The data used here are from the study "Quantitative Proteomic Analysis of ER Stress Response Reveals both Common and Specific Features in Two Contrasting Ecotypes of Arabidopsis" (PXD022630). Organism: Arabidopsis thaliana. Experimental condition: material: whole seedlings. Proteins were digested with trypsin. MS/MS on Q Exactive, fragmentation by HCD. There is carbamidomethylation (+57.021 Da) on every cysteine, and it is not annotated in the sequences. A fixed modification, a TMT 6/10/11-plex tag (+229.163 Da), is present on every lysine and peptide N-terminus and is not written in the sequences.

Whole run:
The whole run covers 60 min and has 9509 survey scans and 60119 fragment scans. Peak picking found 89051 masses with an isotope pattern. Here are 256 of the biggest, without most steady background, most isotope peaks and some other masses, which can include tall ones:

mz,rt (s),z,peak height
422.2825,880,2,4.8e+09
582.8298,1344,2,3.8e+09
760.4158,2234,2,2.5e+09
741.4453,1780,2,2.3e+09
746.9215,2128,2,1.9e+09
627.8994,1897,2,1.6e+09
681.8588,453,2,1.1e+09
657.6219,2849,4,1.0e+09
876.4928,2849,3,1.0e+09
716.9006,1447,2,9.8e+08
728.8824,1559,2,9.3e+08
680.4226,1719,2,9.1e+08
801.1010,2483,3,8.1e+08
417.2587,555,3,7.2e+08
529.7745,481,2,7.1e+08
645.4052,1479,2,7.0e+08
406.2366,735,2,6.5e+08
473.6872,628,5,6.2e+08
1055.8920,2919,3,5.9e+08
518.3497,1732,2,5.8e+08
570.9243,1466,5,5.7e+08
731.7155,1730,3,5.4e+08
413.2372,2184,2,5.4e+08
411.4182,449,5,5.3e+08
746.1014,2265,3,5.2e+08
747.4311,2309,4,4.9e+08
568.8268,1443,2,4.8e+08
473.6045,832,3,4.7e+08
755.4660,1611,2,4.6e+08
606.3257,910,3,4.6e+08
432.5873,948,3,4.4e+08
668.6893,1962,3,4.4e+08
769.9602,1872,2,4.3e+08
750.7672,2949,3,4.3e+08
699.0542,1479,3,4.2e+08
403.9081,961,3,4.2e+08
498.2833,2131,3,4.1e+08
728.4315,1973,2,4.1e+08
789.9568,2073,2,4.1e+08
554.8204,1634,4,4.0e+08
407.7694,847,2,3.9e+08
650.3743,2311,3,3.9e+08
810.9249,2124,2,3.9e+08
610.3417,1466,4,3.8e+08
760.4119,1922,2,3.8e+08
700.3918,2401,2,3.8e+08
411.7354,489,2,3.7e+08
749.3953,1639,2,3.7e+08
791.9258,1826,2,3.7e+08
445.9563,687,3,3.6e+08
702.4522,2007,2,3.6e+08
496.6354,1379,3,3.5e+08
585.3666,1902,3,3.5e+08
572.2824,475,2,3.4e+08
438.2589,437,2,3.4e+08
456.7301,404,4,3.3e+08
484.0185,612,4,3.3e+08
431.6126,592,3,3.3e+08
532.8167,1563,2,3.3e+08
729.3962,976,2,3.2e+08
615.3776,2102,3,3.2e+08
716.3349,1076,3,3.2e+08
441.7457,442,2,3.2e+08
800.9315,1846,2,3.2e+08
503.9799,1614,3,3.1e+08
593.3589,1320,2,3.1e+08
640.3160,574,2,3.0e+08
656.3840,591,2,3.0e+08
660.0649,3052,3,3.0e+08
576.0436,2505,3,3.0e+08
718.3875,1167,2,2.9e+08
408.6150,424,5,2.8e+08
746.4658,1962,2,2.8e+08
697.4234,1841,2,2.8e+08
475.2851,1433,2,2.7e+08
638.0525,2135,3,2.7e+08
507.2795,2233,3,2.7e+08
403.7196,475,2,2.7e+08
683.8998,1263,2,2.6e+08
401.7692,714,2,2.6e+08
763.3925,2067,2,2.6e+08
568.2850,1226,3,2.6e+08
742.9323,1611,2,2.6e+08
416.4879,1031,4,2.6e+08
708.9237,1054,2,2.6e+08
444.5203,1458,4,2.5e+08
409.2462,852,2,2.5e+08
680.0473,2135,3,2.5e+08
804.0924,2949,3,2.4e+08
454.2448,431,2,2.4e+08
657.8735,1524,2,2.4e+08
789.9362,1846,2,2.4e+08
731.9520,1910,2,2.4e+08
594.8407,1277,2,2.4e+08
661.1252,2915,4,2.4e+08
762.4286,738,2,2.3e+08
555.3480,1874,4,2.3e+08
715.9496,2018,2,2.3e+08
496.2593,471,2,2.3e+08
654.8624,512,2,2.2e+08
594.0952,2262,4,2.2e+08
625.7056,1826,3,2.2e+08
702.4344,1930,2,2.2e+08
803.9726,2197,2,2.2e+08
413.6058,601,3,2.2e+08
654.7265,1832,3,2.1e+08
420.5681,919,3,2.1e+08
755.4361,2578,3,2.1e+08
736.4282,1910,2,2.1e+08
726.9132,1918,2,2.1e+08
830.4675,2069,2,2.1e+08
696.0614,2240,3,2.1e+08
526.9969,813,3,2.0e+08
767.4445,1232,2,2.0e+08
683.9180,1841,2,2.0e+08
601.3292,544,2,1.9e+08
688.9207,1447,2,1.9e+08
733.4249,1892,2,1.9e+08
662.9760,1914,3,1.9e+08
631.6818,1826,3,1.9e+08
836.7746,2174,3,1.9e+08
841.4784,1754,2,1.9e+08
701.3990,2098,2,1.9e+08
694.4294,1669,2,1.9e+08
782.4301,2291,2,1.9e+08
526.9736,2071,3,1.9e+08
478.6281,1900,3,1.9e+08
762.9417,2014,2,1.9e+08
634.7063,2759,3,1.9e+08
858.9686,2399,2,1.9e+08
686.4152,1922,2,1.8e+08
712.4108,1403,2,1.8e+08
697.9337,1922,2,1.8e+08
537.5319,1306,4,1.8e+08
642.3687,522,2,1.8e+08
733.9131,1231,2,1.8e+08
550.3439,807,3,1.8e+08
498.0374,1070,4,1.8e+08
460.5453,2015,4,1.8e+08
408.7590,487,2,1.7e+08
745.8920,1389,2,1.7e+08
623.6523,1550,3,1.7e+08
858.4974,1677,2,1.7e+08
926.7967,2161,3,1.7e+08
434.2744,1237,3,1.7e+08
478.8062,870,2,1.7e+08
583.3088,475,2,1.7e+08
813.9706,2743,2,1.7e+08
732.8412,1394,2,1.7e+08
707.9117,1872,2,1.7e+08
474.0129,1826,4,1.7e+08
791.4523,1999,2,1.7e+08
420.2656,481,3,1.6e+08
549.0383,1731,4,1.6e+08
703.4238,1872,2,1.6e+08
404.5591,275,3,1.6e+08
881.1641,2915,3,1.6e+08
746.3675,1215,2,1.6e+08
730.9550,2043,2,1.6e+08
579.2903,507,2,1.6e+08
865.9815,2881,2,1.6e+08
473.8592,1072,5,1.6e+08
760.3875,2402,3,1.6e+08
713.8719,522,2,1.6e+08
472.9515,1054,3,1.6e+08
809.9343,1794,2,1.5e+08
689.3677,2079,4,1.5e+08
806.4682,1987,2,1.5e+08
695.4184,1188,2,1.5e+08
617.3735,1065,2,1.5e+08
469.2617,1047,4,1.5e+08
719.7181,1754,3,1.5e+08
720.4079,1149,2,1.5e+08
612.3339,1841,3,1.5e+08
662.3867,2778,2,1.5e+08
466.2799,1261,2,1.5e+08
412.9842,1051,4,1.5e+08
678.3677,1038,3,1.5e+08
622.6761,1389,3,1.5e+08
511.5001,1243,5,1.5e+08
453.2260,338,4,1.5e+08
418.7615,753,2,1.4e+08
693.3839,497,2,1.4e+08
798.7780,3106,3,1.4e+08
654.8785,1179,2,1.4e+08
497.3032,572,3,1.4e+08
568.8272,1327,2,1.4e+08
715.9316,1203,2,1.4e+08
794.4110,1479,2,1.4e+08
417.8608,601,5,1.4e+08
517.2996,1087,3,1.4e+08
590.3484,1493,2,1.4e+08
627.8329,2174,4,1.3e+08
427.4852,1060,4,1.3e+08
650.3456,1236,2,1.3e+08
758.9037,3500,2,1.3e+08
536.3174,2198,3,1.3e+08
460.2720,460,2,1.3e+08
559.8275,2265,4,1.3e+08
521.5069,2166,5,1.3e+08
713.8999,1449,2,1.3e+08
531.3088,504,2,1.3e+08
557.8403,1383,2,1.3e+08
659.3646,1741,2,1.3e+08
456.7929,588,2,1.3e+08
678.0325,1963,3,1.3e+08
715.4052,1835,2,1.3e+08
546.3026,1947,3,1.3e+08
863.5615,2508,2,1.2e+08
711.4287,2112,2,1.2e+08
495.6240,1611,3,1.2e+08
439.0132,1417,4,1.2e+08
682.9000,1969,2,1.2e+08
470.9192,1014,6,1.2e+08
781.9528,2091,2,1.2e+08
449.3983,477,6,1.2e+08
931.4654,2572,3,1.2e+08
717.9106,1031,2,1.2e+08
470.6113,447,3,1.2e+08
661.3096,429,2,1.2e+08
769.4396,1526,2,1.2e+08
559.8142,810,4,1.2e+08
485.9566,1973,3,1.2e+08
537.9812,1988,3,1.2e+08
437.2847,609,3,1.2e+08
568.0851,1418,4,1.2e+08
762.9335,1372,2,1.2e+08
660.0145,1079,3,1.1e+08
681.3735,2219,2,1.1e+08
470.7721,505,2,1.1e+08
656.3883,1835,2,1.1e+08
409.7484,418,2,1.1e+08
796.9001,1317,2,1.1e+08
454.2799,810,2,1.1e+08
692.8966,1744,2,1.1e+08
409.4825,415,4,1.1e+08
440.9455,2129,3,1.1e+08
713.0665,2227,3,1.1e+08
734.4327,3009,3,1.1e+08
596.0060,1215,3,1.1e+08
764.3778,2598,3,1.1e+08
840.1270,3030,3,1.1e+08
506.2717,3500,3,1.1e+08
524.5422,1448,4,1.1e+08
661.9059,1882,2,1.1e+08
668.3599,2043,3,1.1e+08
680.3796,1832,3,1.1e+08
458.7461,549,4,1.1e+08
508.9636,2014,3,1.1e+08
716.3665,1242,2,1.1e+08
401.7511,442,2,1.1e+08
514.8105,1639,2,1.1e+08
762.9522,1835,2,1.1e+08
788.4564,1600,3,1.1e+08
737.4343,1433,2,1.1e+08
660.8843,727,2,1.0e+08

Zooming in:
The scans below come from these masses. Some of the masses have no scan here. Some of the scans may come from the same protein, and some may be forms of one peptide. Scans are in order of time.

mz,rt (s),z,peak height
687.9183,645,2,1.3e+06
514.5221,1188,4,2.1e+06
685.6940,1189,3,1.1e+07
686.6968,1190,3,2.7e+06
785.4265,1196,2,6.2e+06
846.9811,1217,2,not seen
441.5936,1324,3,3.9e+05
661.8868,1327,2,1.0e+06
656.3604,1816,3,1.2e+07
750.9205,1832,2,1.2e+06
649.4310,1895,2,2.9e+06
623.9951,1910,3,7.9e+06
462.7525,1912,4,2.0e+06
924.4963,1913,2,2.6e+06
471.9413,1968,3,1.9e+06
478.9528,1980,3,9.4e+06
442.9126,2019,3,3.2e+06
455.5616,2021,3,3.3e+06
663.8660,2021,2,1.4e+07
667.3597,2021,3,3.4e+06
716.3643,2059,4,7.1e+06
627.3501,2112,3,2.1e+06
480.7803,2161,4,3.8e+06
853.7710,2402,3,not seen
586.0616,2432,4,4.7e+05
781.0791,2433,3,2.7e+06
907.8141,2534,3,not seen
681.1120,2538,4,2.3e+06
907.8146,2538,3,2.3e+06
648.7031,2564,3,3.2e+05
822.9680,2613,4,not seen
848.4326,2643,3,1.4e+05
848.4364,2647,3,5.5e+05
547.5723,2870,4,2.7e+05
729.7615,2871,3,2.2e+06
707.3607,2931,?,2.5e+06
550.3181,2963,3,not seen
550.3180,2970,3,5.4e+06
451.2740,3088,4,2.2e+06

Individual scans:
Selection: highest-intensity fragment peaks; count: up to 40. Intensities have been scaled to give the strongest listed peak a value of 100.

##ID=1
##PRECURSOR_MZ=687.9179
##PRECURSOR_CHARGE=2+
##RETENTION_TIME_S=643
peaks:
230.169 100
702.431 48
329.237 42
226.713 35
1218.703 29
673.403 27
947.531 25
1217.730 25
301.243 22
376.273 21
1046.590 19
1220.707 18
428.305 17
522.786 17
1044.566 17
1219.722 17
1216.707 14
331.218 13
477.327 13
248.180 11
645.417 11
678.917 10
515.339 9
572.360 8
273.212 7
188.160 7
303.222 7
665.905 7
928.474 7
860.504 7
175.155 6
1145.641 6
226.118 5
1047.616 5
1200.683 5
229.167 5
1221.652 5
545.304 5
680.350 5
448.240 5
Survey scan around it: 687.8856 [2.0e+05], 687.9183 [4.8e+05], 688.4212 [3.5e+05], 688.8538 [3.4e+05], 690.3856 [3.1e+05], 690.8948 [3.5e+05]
Peak annotations:
mz,ion
226.118,internal PQ
230.169,whole tag
301.243,a1
329.237,b1
376.273,y1
428.305,b2
477.327,y2
515.339,b3
572.360,b4
645.417,a5
673.403,b5
678.917,parent-H2O^2
702.431,y4
860.504,y6
947.531,y7
1046.590,y8
Sequences that fit: {"VVSGTPQTK": 0.99}

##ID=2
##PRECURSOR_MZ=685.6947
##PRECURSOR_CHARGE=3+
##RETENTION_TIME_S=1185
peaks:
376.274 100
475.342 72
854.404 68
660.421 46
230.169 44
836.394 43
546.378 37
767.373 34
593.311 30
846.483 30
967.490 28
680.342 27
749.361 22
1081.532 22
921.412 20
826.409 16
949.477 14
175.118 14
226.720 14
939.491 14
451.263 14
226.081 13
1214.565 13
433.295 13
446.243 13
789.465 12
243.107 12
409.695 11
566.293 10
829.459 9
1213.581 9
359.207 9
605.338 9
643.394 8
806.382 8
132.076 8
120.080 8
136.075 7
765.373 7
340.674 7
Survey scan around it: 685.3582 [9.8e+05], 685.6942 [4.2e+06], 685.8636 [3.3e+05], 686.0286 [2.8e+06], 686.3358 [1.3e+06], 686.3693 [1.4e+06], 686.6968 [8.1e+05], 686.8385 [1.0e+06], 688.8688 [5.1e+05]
Peak annotations:
mz,ion
120.080,F immonium
230.169,whole tag
243.107,internal NQ
359.207,b1
376.274,y1
446.243,b2
475.342,y2
546.378,y3
566.293,y14^3
593.311,b3
643.394,y4-NH3
660.421,y4
680.342,b4
749.361,b5-H2O
767.373,b5
789.465,y5
826.409,a6
829.459,y6-NH3
836.394,b6-H2O
846.483,y6
854.404,b6
939.491,a7
949.477,b7-H2O
967.490,b7
1081.532,b8
Sequences that fit: {"ESFSSSLNQGENAVK": 0.99}

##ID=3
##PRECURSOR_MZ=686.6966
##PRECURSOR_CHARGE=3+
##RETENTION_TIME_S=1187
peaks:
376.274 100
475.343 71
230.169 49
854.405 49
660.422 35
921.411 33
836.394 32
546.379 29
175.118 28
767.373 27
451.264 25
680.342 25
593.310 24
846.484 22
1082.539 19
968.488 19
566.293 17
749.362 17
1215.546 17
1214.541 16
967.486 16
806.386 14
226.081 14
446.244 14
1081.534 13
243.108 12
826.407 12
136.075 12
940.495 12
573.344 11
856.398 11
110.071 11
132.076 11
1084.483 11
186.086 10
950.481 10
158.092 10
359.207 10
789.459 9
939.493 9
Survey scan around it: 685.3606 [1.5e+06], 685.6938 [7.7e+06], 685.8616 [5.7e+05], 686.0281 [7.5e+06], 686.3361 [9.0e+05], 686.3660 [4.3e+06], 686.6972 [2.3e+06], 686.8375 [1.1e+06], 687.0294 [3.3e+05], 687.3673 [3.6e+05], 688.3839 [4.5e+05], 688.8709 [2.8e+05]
Peak annotations:
mz,ion
158.092,internal QG-CO
186.086,internal QG
230.169,whole tag
243.108,internal NQ
359.207,b1
376.274,y1
446.244,b2
475.343,y2
546.379,y3
566.293,y14^3
593.310,b3
660.422,y4
680.342,b4
749.362,b5-H2O
767.373,b5
789.459,y5
826.407,a6
836.394,b6-H2O
846.484,y6
854.405,b6
939.493,a7
940.495,a7 13C
967.486,b7
968.488,b7 13C
1081.534,b8
1082.539,b8 13C
Sequences that fit: {"ESFSSSLNQGENAVK at M+3": 0.99}

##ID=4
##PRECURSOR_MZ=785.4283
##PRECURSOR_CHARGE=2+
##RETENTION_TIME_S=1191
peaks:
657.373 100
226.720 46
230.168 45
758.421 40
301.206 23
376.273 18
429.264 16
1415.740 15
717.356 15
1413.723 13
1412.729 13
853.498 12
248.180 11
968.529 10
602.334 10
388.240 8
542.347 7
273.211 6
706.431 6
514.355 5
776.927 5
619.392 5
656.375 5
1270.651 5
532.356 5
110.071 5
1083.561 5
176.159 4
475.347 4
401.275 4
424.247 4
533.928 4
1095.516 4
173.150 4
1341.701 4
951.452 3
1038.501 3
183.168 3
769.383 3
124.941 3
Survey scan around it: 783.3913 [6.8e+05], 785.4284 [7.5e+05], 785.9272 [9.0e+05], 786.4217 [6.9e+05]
Peak annotations:
mz,ion
230.168,whole tag
273.211,a1
301.206,b1
376.273,y1
388.240,b2
475.347,y2
514.355,y3-H2O
532.356,y3
602.334,b4
619.392,y4
706.431,y5
717.356,b5
776.927,parent-NH3^2
853.498,y6
951.452,b7
968.529,y7
1038.501,b8
1083.561,y8
1095.516,b9
Sequences that fit: {"ASVDDFSSGVK": 0.99}

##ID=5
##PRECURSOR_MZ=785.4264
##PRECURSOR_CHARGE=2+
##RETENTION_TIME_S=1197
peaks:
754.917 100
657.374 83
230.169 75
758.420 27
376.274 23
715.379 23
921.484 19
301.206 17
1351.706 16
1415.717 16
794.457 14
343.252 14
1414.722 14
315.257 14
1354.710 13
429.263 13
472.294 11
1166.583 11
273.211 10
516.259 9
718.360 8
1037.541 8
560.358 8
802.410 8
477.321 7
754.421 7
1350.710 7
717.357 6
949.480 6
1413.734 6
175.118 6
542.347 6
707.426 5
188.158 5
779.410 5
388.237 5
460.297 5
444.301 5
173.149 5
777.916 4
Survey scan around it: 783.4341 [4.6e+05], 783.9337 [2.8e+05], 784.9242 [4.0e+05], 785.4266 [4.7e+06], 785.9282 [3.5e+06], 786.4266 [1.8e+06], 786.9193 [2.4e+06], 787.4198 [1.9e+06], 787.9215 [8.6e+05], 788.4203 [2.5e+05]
Same precursor as scan 4 and at about the same time. The peaks in common include that scan's b1, b2, b5 and y1.
Peak annotations:
mz,ion
230.169,whole tag
273.211,a1
301.206,b1
376.274,y1
388.237,b2
717.357,b5
Sequences that fit: {"ASVDDFSSGVK": 0.90}

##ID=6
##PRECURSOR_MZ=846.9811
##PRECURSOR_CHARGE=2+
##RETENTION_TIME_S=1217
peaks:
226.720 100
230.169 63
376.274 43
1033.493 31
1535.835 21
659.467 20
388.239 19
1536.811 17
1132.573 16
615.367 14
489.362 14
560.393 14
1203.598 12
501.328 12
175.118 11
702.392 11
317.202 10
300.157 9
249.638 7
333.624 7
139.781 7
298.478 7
Peak annotations:
mz,ion
230.169,whole tag
317.202,b1
376.274,y1
388.239,b2
489.362,y2
501.328,b3
560.393,y3
615.367,b4
659.467,y4
702.392,b5
1033.493,b8
1132.573,b9
1203.598,b10
Sequences that fit: {"SALNSSEDVALK at M+1": 0.99}

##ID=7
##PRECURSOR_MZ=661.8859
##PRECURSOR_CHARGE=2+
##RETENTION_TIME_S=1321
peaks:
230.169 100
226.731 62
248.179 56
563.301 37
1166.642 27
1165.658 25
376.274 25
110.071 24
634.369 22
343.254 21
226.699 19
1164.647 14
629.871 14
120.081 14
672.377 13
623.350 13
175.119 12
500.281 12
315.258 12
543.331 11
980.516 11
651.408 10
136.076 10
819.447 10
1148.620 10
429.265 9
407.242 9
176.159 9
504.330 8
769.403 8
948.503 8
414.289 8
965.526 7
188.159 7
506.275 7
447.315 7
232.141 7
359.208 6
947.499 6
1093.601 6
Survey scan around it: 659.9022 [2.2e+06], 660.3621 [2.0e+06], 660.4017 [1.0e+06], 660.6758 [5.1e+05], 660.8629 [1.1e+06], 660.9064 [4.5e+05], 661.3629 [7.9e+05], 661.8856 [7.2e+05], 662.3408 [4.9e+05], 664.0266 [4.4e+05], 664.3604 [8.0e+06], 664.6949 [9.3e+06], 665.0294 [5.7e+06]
Peak annotations:
mz,ion
120.081,F immonium
230.169,whole tag
315.258,a1
343.254,b1
376.274,y1
414.289,b2
504.330,y2
543.331,b3
634.369,y3-NH3
651.408,y3
672.377,b4
819.447,b5
947.499,b6
980.516,y6
Sequences that fit: {"LAEQ(+0.98)FQK": 0.99}

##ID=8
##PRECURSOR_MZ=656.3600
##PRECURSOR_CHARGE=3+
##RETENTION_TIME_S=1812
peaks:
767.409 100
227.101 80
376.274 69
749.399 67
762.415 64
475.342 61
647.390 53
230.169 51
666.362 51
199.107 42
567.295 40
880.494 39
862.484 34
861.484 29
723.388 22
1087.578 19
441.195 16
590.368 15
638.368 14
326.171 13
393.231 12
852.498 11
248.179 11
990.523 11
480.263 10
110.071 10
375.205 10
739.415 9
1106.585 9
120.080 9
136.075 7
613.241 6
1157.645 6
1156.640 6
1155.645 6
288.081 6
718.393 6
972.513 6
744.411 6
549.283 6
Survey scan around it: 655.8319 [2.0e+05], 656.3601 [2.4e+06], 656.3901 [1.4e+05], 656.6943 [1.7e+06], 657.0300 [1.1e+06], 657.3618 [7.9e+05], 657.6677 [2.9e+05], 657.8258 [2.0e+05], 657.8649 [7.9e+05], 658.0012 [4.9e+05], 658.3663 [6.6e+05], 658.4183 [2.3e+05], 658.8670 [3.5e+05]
Peak annotations:
mz,ion
136.075,Y immonium
199.107,internal PE-CO
227.101,internal PE
230.169,whole tag
288.081,internal DGD
326.171,internal PEV
376.274,y1
393.231,b1
441.195,internal PEVD
475.342,y2
480.263,b2
549.283,b3-H2O
567.295,b3
590.368,y3
613.241,internal PEVDGD
638.368,a4
647.390,y4
666.362,b4
739.415,a5
744.411,y12^2
749.399,b5-H2O
762.415,y5
767.409,b5
852.498,a6
861.484,y6
862.484,b6-H2O
880.494,b6
972.513,y7-H2O
990.523,y7
1087.578,y8
1106.585,b8
Sequences that fit: {"YSSVTLPEVDGDVK": 0.99}

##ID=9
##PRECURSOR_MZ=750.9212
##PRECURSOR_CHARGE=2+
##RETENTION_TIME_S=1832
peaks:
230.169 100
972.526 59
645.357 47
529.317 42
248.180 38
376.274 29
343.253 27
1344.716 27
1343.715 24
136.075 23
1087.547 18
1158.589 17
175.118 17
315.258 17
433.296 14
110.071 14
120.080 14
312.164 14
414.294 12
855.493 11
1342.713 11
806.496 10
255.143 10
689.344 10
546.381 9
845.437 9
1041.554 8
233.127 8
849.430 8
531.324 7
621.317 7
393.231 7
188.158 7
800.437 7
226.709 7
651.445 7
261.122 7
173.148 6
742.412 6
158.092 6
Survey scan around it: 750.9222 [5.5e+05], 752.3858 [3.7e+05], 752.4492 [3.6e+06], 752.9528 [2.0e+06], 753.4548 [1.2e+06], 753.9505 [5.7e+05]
Peak annotations:
mz,ion
158.092,y1-NH3
175.118,y1
230.169,whole tag
255.143,y2-NH3
312.164,y3-NH3
315.258,a1
343.253,b1
414.294,b2
529.317,b3
689.344,b4
742.412,parent-NH3^2
845.437,b6
972.526,y9
1041.554,b8-H2O
1087.547,y10
1158.589,y11
Sequences that fit: {"LADCVGLTLGPR": 0.99}

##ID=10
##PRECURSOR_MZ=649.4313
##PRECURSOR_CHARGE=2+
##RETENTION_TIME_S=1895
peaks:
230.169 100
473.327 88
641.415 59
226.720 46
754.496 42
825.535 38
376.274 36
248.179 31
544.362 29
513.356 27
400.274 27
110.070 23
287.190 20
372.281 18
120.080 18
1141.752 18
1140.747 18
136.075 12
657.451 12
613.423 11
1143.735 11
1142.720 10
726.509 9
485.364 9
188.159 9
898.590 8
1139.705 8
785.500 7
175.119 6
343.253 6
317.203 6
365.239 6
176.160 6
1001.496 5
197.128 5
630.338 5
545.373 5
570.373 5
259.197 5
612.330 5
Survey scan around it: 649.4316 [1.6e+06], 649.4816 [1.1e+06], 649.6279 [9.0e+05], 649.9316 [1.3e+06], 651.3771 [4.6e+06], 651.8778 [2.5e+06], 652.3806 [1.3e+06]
Peak annotations: none made
Sequences that fit: no reliable match

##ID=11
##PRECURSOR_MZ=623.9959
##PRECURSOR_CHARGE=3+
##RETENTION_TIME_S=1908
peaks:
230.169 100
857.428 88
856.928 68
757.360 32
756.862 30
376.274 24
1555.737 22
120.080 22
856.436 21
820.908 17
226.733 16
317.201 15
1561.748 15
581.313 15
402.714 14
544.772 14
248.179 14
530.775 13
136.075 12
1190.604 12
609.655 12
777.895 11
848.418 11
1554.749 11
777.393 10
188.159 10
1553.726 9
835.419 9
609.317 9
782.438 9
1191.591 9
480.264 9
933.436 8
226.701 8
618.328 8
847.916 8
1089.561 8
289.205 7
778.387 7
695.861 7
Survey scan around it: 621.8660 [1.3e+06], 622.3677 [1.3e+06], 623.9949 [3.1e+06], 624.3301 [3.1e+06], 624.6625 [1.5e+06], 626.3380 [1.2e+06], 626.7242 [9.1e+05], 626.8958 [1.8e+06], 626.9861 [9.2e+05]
Peak annotations:
mz,ion
120.080,F immonium
136.075,Y immonium
230.169,whole tag
289.205,a1
317.201,b1
376.274,y1
480.264,b2
581.313,b3
618.328,parent-NH3^3
695.861,y10^2
777.393,y11^2
777.895,y11^2 13C
778.387,y11^2 13C2
782.438,y4
1089.561,y7
1190.604,y8
1191.591,y8 13C
Sequences that fit: {"SYTVTGVEMFQK + a sodium ion in place of a proton (+21.982 Da) (site open)": 0.90}

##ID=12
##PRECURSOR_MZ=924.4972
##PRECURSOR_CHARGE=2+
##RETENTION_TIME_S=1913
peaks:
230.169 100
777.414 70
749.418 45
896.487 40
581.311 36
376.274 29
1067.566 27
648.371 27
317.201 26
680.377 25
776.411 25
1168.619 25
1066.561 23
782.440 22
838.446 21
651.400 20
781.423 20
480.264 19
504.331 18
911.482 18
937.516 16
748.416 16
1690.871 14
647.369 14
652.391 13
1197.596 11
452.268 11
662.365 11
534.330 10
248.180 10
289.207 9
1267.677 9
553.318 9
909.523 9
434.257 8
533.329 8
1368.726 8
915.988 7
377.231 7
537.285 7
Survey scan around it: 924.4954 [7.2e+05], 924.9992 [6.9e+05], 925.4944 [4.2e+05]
Against scan 11, this peptide measures about 21.99 Da lighter. Shared peaks include scan 11's b1, b2, b3, y1 and y4. Moved by the same mass: scan 11's y7 to 1067.566, y8 to 1168.619.
Peak annotations:
mz,ion
230.169,whole tag
289.207,a1
317.201,b1
376.274,y1
452.268,a2
480.264,b2
504.331,y2
553.318,a3
581.311,b3
651.400,y3
652.391,a4
662.365,b4-H2O
680.377,b4
781.423,b5
782.440,y4
838.446,b6
909.523,a7
911.482,y5
915.988,parent-NH3^2
937.516,b7
1066.561,b8
1067.566,y7
1168.619,y8
1197.596,b9
1267.677,y9
1368.726,y10
Sequences that fit: {"SYTVTGVEMFQK": 0.99}

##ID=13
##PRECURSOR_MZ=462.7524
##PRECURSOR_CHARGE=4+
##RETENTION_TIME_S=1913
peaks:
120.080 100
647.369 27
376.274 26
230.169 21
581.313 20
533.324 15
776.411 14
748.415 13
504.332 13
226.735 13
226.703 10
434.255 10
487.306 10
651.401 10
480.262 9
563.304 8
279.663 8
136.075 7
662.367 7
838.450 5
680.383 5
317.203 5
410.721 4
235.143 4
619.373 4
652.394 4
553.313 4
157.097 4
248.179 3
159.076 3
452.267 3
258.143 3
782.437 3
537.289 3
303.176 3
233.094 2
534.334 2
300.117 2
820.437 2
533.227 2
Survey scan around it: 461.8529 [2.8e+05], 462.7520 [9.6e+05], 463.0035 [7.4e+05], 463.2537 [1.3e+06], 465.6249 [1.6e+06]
Same neutral mass as scan 12, at another charge and at about the same time. Shared peaks include scan 12's b2, b3, b4, b6, y1, y2, y3 and y4.
Peak annotations:
mz,ion
120.080,F immonium
136.075,Y immonium
157.097,internal GV
159.076,internal TG
230.169,whole tag
258.143,internal VTG
317.203,b1
376.274,y1
452.267,a2
480.262,b2
487.306,y2-NH3
504.332,y2
553.313,a3
563.304,b3-H2O
581.313,b3
651.401,y3
652.394,a4
662.367,b4-H2O
680.383,b4
782.437,y4
820.437,b6-H2O
838.450,b6
Sequences that fit: {"SYTVTGVEMFQK": 0.99}

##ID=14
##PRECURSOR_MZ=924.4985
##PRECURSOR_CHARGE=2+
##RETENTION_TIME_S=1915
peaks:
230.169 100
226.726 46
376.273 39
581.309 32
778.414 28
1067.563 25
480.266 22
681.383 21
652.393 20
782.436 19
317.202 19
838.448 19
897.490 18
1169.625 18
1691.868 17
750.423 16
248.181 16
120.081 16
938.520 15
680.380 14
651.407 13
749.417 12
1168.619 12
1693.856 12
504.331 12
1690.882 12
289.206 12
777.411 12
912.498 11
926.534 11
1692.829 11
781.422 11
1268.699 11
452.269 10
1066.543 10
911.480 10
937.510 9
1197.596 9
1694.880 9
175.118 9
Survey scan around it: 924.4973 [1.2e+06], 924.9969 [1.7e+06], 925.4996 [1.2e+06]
The same neutral mass as scan 13, in a different charge state and at about the same time. Recurring here: that scan's b2, b3, b4, b6, y1, y2, y3 and y4.
Peak annotations:
mz,ion
120.081,F immonium
230.169,whole tag
289.206,a1
317.202,b1
376.273,y1
452.269,a2
480.266,b2
504.331,y2
581.309,b3
651.407,y3
680.380,b4
781.422,b5
782.436,y4
838.448,b6
911.480,y5
912.498,y5 13C
937.510,b7
1066.543,b8
1067.563,y7
1168.619,y8
1197.596,b9
Sequences that fit: {"SYTVTGVEMFQK": 0.99}

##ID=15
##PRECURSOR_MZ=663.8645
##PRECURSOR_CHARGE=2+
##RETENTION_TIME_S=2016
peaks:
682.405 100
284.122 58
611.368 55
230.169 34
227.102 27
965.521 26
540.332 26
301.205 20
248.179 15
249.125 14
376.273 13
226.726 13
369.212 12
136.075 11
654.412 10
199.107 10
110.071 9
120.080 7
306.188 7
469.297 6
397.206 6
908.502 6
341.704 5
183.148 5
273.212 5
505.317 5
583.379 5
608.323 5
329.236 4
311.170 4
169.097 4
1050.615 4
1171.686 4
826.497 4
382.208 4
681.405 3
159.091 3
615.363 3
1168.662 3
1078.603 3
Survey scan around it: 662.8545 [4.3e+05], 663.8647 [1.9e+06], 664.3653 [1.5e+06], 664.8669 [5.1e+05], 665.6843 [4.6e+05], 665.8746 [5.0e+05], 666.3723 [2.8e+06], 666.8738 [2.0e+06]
Peak annotations:
mz,ion
169.097,internal PA
199.107,internal PE-CO
227.102,internal PE
230.169,whole tag
249.125,y2
273.212,a1
284.122,internal PEG
301.205,b1
311.170,internal PAAA
382.208,internal PAAAA
397.206,internal PEGL
469.297,b3
540.332,b4
583.379,a5
611.368,b5
654.412,a6
682.405,b6
908.502,b8
965.521,b9
1050.615,a10
1078.603,b10
Sequences that fit: {"APAAAAPEGLMV": 0.99}

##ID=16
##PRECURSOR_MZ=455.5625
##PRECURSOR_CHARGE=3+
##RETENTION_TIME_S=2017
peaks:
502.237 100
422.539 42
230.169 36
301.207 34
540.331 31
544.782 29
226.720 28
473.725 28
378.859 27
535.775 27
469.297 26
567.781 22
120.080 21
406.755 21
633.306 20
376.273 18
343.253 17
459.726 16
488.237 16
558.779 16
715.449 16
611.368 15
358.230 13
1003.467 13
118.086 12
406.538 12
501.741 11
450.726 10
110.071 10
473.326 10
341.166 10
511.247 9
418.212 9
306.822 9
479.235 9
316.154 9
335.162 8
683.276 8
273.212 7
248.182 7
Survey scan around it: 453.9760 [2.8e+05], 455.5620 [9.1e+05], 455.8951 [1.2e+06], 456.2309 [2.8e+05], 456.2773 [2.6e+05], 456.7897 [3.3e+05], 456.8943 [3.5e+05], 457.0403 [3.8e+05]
Against scan 15, this peptide measures about 37.95 Da heavier. Recurring here: that scan's b1, b3, b4 and b5. Shifted by that mass: scan 15's b9 to 1003.467.
Peak annotations:
mz,ion
118.086,y1
230.169,whole tag
273.212,a1
301.207,b1
469.297,b3
540.331,b4
611.368,b5
683.276,y6
1003.467,b9
Sequences that fit: {"APAAAAPEGLMV and a calcium ion in place of two protons (+37.947 Da), position not fixed by the fragments": 0.90}

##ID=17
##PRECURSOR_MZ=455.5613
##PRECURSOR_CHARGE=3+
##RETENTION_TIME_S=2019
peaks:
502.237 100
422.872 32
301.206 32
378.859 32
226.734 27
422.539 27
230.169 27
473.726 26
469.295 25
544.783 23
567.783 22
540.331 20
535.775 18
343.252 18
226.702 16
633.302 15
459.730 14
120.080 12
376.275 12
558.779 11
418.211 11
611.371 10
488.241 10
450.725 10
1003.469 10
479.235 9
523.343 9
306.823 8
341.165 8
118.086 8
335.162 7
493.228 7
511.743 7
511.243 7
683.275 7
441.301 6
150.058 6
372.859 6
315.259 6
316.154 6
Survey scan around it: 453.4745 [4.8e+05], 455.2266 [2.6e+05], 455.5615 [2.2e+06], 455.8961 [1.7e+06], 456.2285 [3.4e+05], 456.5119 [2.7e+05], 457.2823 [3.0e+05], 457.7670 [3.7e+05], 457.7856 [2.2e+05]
The same precursor as scan 16 and at about the same time. Shared peaks include scan 16's b1, b3, b4, b5, b9, y1 and y6.
Peak annotations:
mz,ion
118.086,y1
230.169,whole tag
301.206,b1
441.301,a3
469.295,b3
540.331,b4
611.371,b5
683.275,y6
1003.469,b9
Sequences that fit: {"APAAAAPEGLMV + a calcium ion in place of two protons (+37.947 Da) (site open)": 0.90}

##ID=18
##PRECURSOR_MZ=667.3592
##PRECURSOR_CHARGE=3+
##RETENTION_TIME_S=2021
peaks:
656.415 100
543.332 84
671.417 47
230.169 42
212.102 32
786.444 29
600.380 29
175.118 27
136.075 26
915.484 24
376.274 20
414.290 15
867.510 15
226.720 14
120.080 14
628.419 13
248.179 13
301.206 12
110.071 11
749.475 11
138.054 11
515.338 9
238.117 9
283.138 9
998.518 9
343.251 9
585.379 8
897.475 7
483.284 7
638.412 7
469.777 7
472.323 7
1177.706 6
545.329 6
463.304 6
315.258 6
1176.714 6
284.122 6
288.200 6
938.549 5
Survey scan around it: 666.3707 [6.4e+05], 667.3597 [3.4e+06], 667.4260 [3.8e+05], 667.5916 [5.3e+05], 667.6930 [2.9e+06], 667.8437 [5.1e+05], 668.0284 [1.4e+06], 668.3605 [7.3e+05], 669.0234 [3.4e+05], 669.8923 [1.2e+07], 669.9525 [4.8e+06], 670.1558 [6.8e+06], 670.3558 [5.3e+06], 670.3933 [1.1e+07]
Peak annotations:
mz,ion
175.118,y1
212.102,internal PN
230.169,whole tag
283.138,internal PNA
288.200,y2
301.206,b1
414.290,b2
472.323,y4
515.338,a3
543.332,b3
600.380,y6
628.419,a4
656.415,b4
671.417,y7
786.444,y8
867.510,b6
897.475,y9-H2O
915.484,y9
938.549,b7
998.518,y10-CH4SO
Sequences that fit: {"AIELPNAM(+15.99)EN(+0.98)AGAALIR": 0.99}

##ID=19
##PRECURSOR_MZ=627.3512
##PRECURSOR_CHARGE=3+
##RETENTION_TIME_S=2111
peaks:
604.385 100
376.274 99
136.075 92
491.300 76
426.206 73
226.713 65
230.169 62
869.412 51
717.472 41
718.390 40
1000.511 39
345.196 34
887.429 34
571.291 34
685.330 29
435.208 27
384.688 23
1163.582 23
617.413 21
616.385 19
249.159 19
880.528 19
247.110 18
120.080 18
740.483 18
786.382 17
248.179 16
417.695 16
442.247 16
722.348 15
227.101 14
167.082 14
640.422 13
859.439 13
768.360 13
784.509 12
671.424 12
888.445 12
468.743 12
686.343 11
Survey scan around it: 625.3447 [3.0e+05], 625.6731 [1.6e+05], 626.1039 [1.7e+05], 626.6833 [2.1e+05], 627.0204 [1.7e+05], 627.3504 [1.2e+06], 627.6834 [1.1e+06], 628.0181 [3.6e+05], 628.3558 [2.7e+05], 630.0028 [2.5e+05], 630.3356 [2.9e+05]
Peak annotations:
mz,ion
136.075,Y immonium
227.101,internal PE
230.169,whole tag
345.196,b1
376.274,y1
442.247,b2
491.300,y2
571.291,b3
604.385,y3
685.330,b4
686.343,b4 13C
717.472,y4
768.360,b5-H2O
786.382,b5
859.439,a6
869.412,b6-H2O
880.528,y5
887.429,b6
888.445,b6 13C
1000.511,b7
1163.582,b8
Sequences that fit: {"DPENTTLYILDK": 0.99}

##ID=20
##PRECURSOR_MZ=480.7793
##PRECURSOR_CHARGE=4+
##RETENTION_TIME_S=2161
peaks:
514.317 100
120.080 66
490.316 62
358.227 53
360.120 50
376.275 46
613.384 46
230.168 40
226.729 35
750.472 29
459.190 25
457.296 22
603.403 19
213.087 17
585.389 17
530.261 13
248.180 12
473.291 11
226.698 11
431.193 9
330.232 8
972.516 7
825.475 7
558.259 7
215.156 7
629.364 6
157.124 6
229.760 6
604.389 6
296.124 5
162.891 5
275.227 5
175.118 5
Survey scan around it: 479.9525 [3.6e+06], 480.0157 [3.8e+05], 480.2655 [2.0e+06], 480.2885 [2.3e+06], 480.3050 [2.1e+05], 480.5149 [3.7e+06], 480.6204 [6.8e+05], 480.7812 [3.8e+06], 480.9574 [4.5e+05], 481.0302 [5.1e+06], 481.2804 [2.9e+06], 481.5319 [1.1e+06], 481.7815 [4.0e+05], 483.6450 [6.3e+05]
Peak annotations:
mz,ion
120.080,F immonium
213.087,internal PD
230.168,whole tag
330.232,a1
358.227,b1
360.120,internal PDM(+15.99)
376.275,y1
457.296,b2
459.190,internal VPDM(+15.99)
473.291,y2-NH3
490.316,y2
514.317,b3
558.259,internal PDM(+15.99)VV
585.389,y3-H2O
603.403,y3
613.384,b4
750.472,y4
825.475,b6
972.516,b7
Sequences that fit: {"QVGVPDM(+15.99)VVFLNK": 0.99}

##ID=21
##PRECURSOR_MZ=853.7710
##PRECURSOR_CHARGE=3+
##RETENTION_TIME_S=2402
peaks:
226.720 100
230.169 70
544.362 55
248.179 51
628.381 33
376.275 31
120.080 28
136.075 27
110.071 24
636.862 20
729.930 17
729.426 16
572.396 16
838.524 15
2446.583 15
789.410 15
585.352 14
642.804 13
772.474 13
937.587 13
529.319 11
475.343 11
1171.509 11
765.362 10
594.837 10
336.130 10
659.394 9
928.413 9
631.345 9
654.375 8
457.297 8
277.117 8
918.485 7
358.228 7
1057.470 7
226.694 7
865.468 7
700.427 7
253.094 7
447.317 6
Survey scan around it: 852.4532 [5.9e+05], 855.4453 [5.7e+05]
Peak annotations:
mz,ion
120.080,F immonium
136.075,Y immonium
230.169,whole tag
376.275,y1
447.317,y2
544.362,y3
659.394,y4
765.362,b5
772.474,y5
928.413,b6
1057.470,b7
1171.509,b8
Sequences that fit: {"AM(+15.99)TDTYENLFEAGVIDPAK": 0.99}

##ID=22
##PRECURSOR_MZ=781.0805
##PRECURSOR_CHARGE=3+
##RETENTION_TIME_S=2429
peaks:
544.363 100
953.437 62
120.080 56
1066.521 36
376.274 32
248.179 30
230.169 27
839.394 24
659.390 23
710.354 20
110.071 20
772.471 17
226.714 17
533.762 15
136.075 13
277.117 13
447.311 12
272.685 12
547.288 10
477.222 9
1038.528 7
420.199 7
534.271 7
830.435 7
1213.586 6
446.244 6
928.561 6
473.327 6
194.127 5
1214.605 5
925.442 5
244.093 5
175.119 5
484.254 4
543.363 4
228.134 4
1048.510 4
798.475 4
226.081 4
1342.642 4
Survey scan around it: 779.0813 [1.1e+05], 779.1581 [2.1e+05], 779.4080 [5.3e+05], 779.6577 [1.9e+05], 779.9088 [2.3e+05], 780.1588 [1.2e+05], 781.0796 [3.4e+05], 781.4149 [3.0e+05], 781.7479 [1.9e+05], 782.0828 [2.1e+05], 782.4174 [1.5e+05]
Compared with scan 21, this peptide measures about 218.07 Da lighter. Shared peaks include that scan's y1, y2, y3, y4 and y5. Moved by the same mass: scan 21's b5 to 547.288 (b3 here), b6 to 710.354 (b4 here), b7 to 839.394 (b5 here), b8 to 953.437 (b6 here).
Peak annotations:
mz,ion
120.080,F immonium
136.075,Y immonium
226.081,internal EN-H2O
228.134,internal NL
230.169,whole tag
244.093,internal EN
272.685,y3^2
277.117,internal FE
376.274,y1
446.244,b2
447.311,y2
544.363,y3
547.288,b3
659.390,y4
710.354,b4
772.471,y5
839.394,b5
925.442,a6
928.561,y7
953.437,b6
1038.528,a7
1048.510,b7-H2O
1066.521,b7
1213.586,b8
1214.605,b8 13C
1342.642,b9
Sequences that fit: {"TDTYENLFEAGVIDPAK": 0.99}

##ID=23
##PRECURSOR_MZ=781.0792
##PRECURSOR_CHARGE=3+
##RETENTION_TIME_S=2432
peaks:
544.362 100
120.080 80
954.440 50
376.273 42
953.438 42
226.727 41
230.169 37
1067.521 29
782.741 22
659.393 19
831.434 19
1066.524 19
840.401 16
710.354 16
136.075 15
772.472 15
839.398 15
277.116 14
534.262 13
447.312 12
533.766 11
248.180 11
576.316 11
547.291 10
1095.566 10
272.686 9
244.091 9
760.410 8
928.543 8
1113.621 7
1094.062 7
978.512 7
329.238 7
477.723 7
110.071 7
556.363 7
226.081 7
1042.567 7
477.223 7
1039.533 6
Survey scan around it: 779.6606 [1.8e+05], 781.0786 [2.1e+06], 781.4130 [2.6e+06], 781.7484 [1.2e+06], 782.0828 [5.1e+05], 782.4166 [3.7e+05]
The same precursor as scan 22 and at about the same time. The peaks in common include that scan's b6, b7, y1, y2, y3, y3^2, y4 and y5.
Peak annotations:
mz,ion
120.080,F immonium
136.075,Y immonium
226.081,internal EN-H2O
230.169,whole tag
244.091,internal EN
272.686,y3^2
277.116,internal FE
376.273,y1
447.312,y2
544.362,y3
547.291,b3
659.393,y4
710.354,b4
772.472,y5
839.398,b5
840.401,b5 13C
953.438,b6
954.440,b6 13C
1066.524,b7
Sequences that fit: {"TDTYENLFEAGVIDPAK": 0.99}

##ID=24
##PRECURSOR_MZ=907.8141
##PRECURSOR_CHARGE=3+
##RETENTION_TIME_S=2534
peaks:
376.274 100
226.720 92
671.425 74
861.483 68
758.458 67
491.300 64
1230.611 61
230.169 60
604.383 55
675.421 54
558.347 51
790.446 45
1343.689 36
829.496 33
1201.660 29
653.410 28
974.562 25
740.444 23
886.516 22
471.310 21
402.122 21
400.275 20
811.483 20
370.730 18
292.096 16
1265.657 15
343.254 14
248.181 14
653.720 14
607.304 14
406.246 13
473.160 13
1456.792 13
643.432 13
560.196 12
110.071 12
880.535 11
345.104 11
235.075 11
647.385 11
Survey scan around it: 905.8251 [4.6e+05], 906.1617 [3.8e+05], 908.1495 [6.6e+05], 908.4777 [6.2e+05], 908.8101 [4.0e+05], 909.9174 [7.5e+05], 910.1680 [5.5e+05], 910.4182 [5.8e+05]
Peak annotations:
mz,ion
230.169,whole tag
235.075,internal SM(+15.99)
292.096,internal GSM(+15.99)
345.104,internal NDD
376.274,y1
400.275,b2
402.122,internal GNDD
471.310,b3
491.300,y2
558.347,b4
604.383,y3
643.432,a5
653.410,b5-H2O
671.425,b5
675.421,y4
740.444,b6-H2O
758.458,b6
790.446,y5
811.483,b7-H2O
829.496,b7
861.483,y6
886.516,b8
974.562,y7
1201.660,y10-CH4SO
1230.611,b11
1265.657,y10
1343.689,b12
Sequences that fit: {"AVASISAGNDDLIGSM(+15.99)IADAIDK": 0.99}

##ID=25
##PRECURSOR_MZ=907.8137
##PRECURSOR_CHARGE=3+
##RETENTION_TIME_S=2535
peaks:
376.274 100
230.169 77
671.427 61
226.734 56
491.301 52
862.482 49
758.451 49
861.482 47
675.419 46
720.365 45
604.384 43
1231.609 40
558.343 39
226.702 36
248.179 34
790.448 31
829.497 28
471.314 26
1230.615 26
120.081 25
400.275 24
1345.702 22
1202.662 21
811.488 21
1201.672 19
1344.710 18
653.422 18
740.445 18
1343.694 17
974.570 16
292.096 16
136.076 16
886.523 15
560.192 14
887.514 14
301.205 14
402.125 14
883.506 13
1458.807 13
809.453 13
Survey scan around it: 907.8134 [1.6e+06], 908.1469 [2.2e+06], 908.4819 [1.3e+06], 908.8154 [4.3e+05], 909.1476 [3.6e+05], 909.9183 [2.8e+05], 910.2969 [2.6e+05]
The same precursor as scan 24 and at about the same time. Shared peaks include that scan's b12, y1, y2, y3, y4, y5, y6 and y7.
Peak annotations:
mz,ion
230.169,whole tag
292.096,internal GSM(+15.99)
301.205,b1
376.274,y1
400.275,b2
402.125,internal GNDD
471.314,b3
491.301,y2
558.343,b4
604.384,y3
653.422,b5-H2O
671.427,b5
675.419,y4
740.445,b6-H2O
758.451,b6
790.448,y5
811.488,b7-H2O
829.497,b7
861.482,y6
862.482,y6 13C
886.523,b8
887.514,b8 13C
974.570,y7
1201.672,y10-CH4SO
1202.662,y10-CH4SO 13C
1230.615,b11
1343.694,b12
1344.710,b12 13C
1345.702,b12 13C2
Sequences that fit: {"AVASISAGNDDLIGSM(+15.99)IADAIDK": 0.99}

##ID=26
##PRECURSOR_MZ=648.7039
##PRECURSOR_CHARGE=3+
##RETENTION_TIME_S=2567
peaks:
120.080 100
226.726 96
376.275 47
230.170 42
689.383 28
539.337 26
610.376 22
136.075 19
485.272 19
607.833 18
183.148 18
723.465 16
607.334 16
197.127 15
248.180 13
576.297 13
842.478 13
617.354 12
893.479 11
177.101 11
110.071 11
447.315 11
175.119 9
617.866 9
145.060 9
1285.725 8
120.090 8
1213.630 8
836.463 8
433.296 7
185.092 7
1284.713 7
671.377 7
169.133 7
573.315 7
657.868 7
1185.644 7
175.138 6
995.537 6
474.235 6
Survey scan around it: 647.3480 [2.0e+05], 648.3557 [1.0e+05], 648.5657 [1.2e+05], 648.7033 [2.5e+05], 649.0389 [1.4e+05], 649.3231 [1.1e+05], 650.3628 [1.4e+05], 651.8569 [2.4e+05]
Peak annotations:
mz,ion
120.080,F immonium
136.075,Y immonium
145.060,internal GS
230.170,whole tag
376.275,y1
539.337,y2
576.297,b3
610.376,y3
671.377,b4-H2O
689.383,b4
723.465,y4
836.463,b5
893.479,b6
Sequences that fit: {"QMSIFGSQILAYK": 0.99}

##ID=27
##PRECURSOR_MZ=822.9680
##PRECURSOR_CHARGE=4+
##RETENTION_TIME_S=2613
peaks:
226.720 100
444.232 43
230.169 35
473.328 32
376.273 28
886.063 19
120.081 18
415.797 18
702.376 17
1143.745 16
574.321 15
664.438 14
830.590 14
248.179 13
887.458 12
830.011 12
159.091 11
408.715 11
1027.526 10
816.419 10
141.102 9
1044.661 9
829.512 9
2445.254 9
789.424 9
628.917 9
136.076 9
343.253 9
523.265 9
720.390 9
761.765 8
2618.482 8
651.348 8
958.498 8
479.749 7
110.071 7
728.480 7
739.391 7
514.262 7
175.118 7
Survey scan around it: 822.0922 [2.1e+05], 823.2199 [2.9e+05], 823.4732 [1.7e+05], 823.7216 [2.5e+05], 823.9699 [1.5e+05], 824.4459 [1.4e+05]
Peak annotations:
mz,ion
230.169,whole tag
376.273,y1
415.797,y3^2
473.328,y2
574.321,b3
628.917,y7^2
664.438,y8^2
702.376,b4
728.480,y9^2
816.419,b5
829.512,y11^2
830.011,y11^2 13C
830.590,y3
886.063,y12^2
887.458,b6
958.498,b7
1027.526,b8-H2O
1044.661,y5
1143.745,y6
Sequences that fit: {"CALQNAASVAGM(+15.99)VLTTQAIVVDKPK": 0.99}

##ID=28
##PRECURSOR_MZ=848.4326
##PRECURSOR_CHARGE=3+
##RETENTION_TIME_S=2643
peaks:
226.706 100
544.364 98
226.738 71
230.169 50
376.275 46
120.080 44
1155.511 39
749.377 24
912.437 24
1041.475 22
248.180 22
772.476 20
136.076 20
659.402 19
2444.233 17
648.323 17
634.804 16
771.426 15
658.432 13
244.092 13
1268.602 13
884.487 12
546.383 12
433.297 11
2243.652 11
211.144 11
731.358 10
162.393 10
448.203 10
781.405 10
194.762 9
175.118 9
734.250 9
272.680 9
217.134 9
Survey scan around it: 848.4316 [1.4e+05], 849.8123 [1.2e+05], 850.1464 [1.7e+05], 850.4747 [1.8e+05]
Against scan 21, this peptide measures about 16.02 Da lighter. Shared peaks include scan 21's y1, y3 and y5. Shifted by that mass: scan 21's b7 to 1041.475, b8 to 1155.511.
Peak annotations:
mz,ion
120.080,F immonium
136.076,Y immonium
230.169,whole tag
244.092,internal EN
376.275,y1
544.364,y3
648.323,b4
731.358,b5-H2O
749.377,b5
772.476,y5
912.437,b6
1041.475,b7
1155.511,b8
1268.602,b9
Sequences that fit: {"AMTDTYENLFEAGVIDPAK": 0.90}

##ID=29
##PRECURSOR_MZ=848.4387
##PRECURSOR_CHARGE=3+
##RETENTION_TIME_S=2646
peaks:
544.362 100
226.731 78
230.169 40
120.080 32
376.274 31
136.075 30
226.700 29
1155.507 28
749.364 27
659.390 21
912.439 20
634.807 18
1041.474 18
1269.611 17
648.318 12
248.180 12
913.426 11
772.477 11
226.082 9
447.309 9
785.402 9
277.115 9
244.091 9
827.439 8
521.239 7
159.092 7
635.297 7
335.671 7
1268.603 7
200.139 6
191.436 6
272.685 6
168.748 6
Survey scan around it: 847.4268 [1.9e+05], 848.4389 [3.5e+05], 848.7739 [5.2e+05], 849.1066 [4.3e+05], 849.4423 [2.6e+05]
Same precursor as scan 28 and at about the same time. Shared peaks include scan 28's b5, b6, b7, b8, b9, y1, y3 and y5.
Peak annotations:
mz,ion
120.080,F immonium
136.075,Y immonium
226.082,internal EN-H2O
230.169,whole tag
244.091,internal EN
272.685,y3^2
277.115,internal FE
376.274,y1
447.309,y2
544.362,y3
648.318,b4
659.390,y4
749.364,b5
772.477,y5
912.439,b6
913.426,b6 13C
1041.474,b7
1155.507,b8
1268.603,b9
Sequences that fit: {"AMTDTYENLFEAGVIDPAK": 0.99}

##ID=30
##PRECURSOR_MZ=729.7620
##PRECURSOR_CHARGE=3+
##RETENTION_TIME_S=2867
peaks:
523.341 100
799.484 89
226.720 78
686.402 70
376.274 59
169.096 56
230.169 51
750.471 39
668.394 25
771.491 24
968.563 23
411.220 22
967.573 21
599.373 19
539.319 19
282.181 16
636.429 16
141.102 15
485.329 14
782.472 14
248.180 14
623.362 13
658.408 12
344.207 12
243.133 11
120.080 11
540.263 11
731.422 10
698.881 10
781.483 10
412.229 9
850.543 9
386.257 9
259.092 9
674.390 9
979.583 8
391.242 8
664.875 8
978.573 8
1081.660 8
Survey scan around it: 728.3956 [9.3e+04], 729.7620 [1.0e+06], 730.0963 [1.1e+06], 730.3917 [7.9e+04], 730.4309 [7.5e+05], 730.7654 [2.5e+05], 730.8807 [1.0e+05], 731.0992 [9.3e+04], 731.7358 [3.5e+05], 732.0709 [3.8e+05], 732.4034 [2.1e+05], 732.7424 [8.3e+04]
Peak annotations:
mz,ion
120.080,F immonium
141.102,internal PA-CO
169.096,internal PA
230.169,whole tag
243.133,internal IE
259.092,internal EE
282.181,internal IPA
376.274,y1
386.257,b2
411.220,internal PAIE
412.229,internal PAIE 13C
485.329,b3
523.341,y2
540.263,internal PAIEE
599.373,b4
636.429,y3
658.408,a5
668.394,b5-H2O
686.402,b5
750.471,y4
771.491,a6
781.483,b6-H2O
782.472,b6-NH3
799.484,b6
967.573,b8
968.563,b8 13C
978.573,y6
979.583,y6 13C
Sequences that fit: {"VGVNSIPAIEEVNIFK": 0.99}

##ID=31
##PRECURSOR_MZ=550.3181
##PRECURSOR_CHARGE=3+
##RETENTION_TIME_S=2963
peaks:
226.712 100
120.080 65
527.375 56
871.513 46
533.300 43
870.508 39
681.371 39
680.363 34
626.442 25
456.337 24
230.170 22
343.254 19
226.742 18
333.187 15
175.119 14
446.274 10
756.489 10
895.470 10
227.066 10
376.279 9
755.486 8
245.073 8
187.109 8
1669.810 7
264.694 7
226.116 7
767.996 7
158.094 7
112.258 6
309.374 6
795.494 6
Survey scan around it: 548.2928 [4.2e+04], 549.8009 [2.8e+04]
Peak annotations:
mz,ion
120.080,F immonium
158.094,y1-NH3
175.119,y1
227.066,internal ED-H2O
230.170,whole tag
245.073,internal ED
333.187,y3
343.254,b1
446.274,y4
456.337,b2
527.375,b3
533.300,y5
626.442,b4
680.363,y6
755.486,b5
870.508,b6
Sequences that fit: {"LLAVEDVFSITGR": 0.99}

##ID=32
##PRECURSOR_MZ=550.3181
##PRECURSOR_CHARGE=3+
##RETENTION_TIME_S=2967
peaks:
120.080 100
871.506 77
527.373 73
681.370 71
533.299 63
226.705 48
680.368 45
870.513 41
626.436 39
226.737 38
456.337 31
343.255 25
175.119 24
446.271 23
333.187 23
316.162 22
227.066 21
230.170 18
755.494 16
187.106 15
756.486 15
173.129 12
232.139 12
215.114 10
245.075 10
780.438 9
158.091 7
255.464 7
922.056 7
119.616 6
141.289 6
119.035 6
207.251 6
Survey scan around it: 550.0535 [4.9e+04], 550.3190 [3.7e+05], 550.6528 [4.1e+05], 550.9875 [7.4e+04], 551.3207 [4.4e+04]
Same precursor as scan 31 and at about the same time. Shared peaks include scan 31's b4, b5, b6, y1, y3, y4, y5 and y6.
Peak annotations:
mz,ion
120.080,F immonium
158.091,y1-NH3
175.119,y1
215.114,y2-NH3
227.066,internal ED-H2O
230.170,whole tag
232.139,y2
245.075,internal ED
316.162,y3-NH3
333.187,y3
343.255,b1
446.271,y4
456.337,b2
527.373,b3
533.299,y5
626.436,b4
680.368,y6
755.494,b5
756.486,b5 13C
870.513,b6
Sequences that fit: {"LLAVEDVFSITGR": 0.99}

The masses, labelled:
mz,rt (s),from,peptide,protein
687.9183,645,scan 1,VVSGTPQTK,At1g73230
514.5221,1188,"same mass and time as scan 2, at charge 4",ESFSSSLNQGENAVK,hypothetical protein (A0A7G2ESL0)
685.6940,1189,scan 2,ESFSSSLNQGENAVK,hypothetical protein (A0A7G2ESL0)
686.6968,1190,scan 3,ESFSSSLNQGENAVK at M+3,hypothetical protein (A0A7G2ESL0)
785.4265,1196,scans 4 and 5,ASVDDFSSGVK,hypothetical protein (A0A7G2ESL0)
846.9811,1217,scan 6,SALNSSEDVALK at M+1,hypothetical protein (A0A7G2ESL0)
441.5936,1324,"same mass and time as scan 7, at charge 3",LAEQ(+0.98)FQK,At1g73230 (or a close relative)
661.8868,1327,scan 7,LAEQ(+0.98)FQK,At1g73230 (or a close relative)
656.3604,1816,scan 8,YSSVTLPEVDGDVK,hypothetical protein (A0A7G2ESL0)
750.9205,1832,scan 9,LADCVGLTLGPR,CPN60A1
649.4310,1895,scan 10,unlabelled,-
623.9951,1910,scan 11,"SYTVTGVEMFQK, carrying a sodium ion in place of a proton (+21.982 Da) at an undetermined site",TUFA
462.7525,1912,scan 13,SYTVTGVEMFQK,TUFA
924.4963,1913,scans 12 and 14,SYTVTGVEMFQK,TUFA
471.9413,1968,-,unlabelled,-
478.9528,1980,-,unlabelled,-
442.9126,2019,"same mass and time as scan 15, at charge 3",APAAAAPEGLMV,CPN60A1
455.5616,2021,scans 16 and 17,APAAAAPEGLMV with a calcium ion in place of two protons (+37.947 Da); the site is not settled,CPN60A1
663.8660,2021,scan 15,APAAAAPEGLMV,CPN60A1
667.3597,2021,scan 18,AIELPNAM(+15.99)EN(+0.98)AGAALIR,CPN60A1
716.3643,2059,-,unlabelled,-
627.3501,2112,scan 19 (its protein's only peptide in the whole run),DPENTTLYILDK,STR4 (rests on one peptide)
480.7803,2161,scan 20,QVGVPDM(+15.99)VVFLNK,TUFA
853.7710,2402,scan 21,AM(+15.99)TDTYENLFEAGVIDPAK,CPN60A1
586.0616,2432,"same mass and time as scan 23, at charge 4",TDTYENLFEAGVIDPAK,CPN60A1
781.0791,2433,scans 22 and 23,TDTYENLFEAGVIDPAK,CPN60A1
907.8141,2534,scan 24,AVASISAGNDDLIGSM(+15.99)IADAIDK,CPN60A1
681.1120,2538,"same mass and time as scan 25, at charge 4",AVASISAGNDDLIGSM(+15.99)IADAIDK,CPN60A1
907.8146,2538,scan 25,AVASISAGNDDLIGSM(+15.99)IADAIDK,CPN60A1
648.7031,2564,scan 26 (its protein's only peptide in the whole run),QMSIFGSQILAYK,ABCB28 (rests on one peptide)
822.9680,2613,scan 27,CALQNAASVAGM(+15.99)VLTTQAIVVDKPK,CPN60A1
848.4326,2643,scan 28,AMTDTYENLFEAGVIDPAK,CPN60A1
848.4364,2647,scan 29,AMTDTYENLFEAGVIDPAK,CPN60A1
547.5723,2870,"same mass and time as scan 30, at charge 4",VGVNSIPAIEEVNIFK,At1g73230
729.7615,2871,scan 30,VGVNSIPAIEEVNIFK,At1g73230
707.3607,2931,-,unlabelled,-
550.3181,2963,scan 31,LLAVEDVFSITGR,TUFA
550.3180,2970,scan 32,LLAVEDVFSITGR,TUFA
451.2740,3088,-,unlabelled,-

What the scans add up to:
- Scans 1, 7 and 30: 3 peptides of Nascent polypeptide-associated complex subunit beta (At1g73230, Q9CAT7). These scans cover residues 46-61, 83-91 and 115-121 of its 165 residues. 1 of the peptides could also come from a close relative.
- Scans 2, 3, 4, 5, 6 and 8: 4 peptides of hypothetical protein (AT9943_LOCUS14067, A0A7G2ESL0). These scans cover residues 169-194, 294-305 and 407-420 of its 717 residues.
- Scans 9, 15, 16, 17, 18, 21, 22, 23, 24, 25, 27, 28 and 29: 7 peptides of Chaperonin 60 subunit alpha 1, chloroplastic (CPN60A1, P21238). These scans cover residues 68-79, 103-119, 190-212, 526-544, 548-572 and 575-586 of its 586 residues.
- Scans 11, 12, 13, 14, 20, 31 and 32: 3 peptides of Elongation factor Tu, chloroplastic (TUFA, P17745). These scans cover residues 192-204, 289-301 and 330-341 of its 476 residues.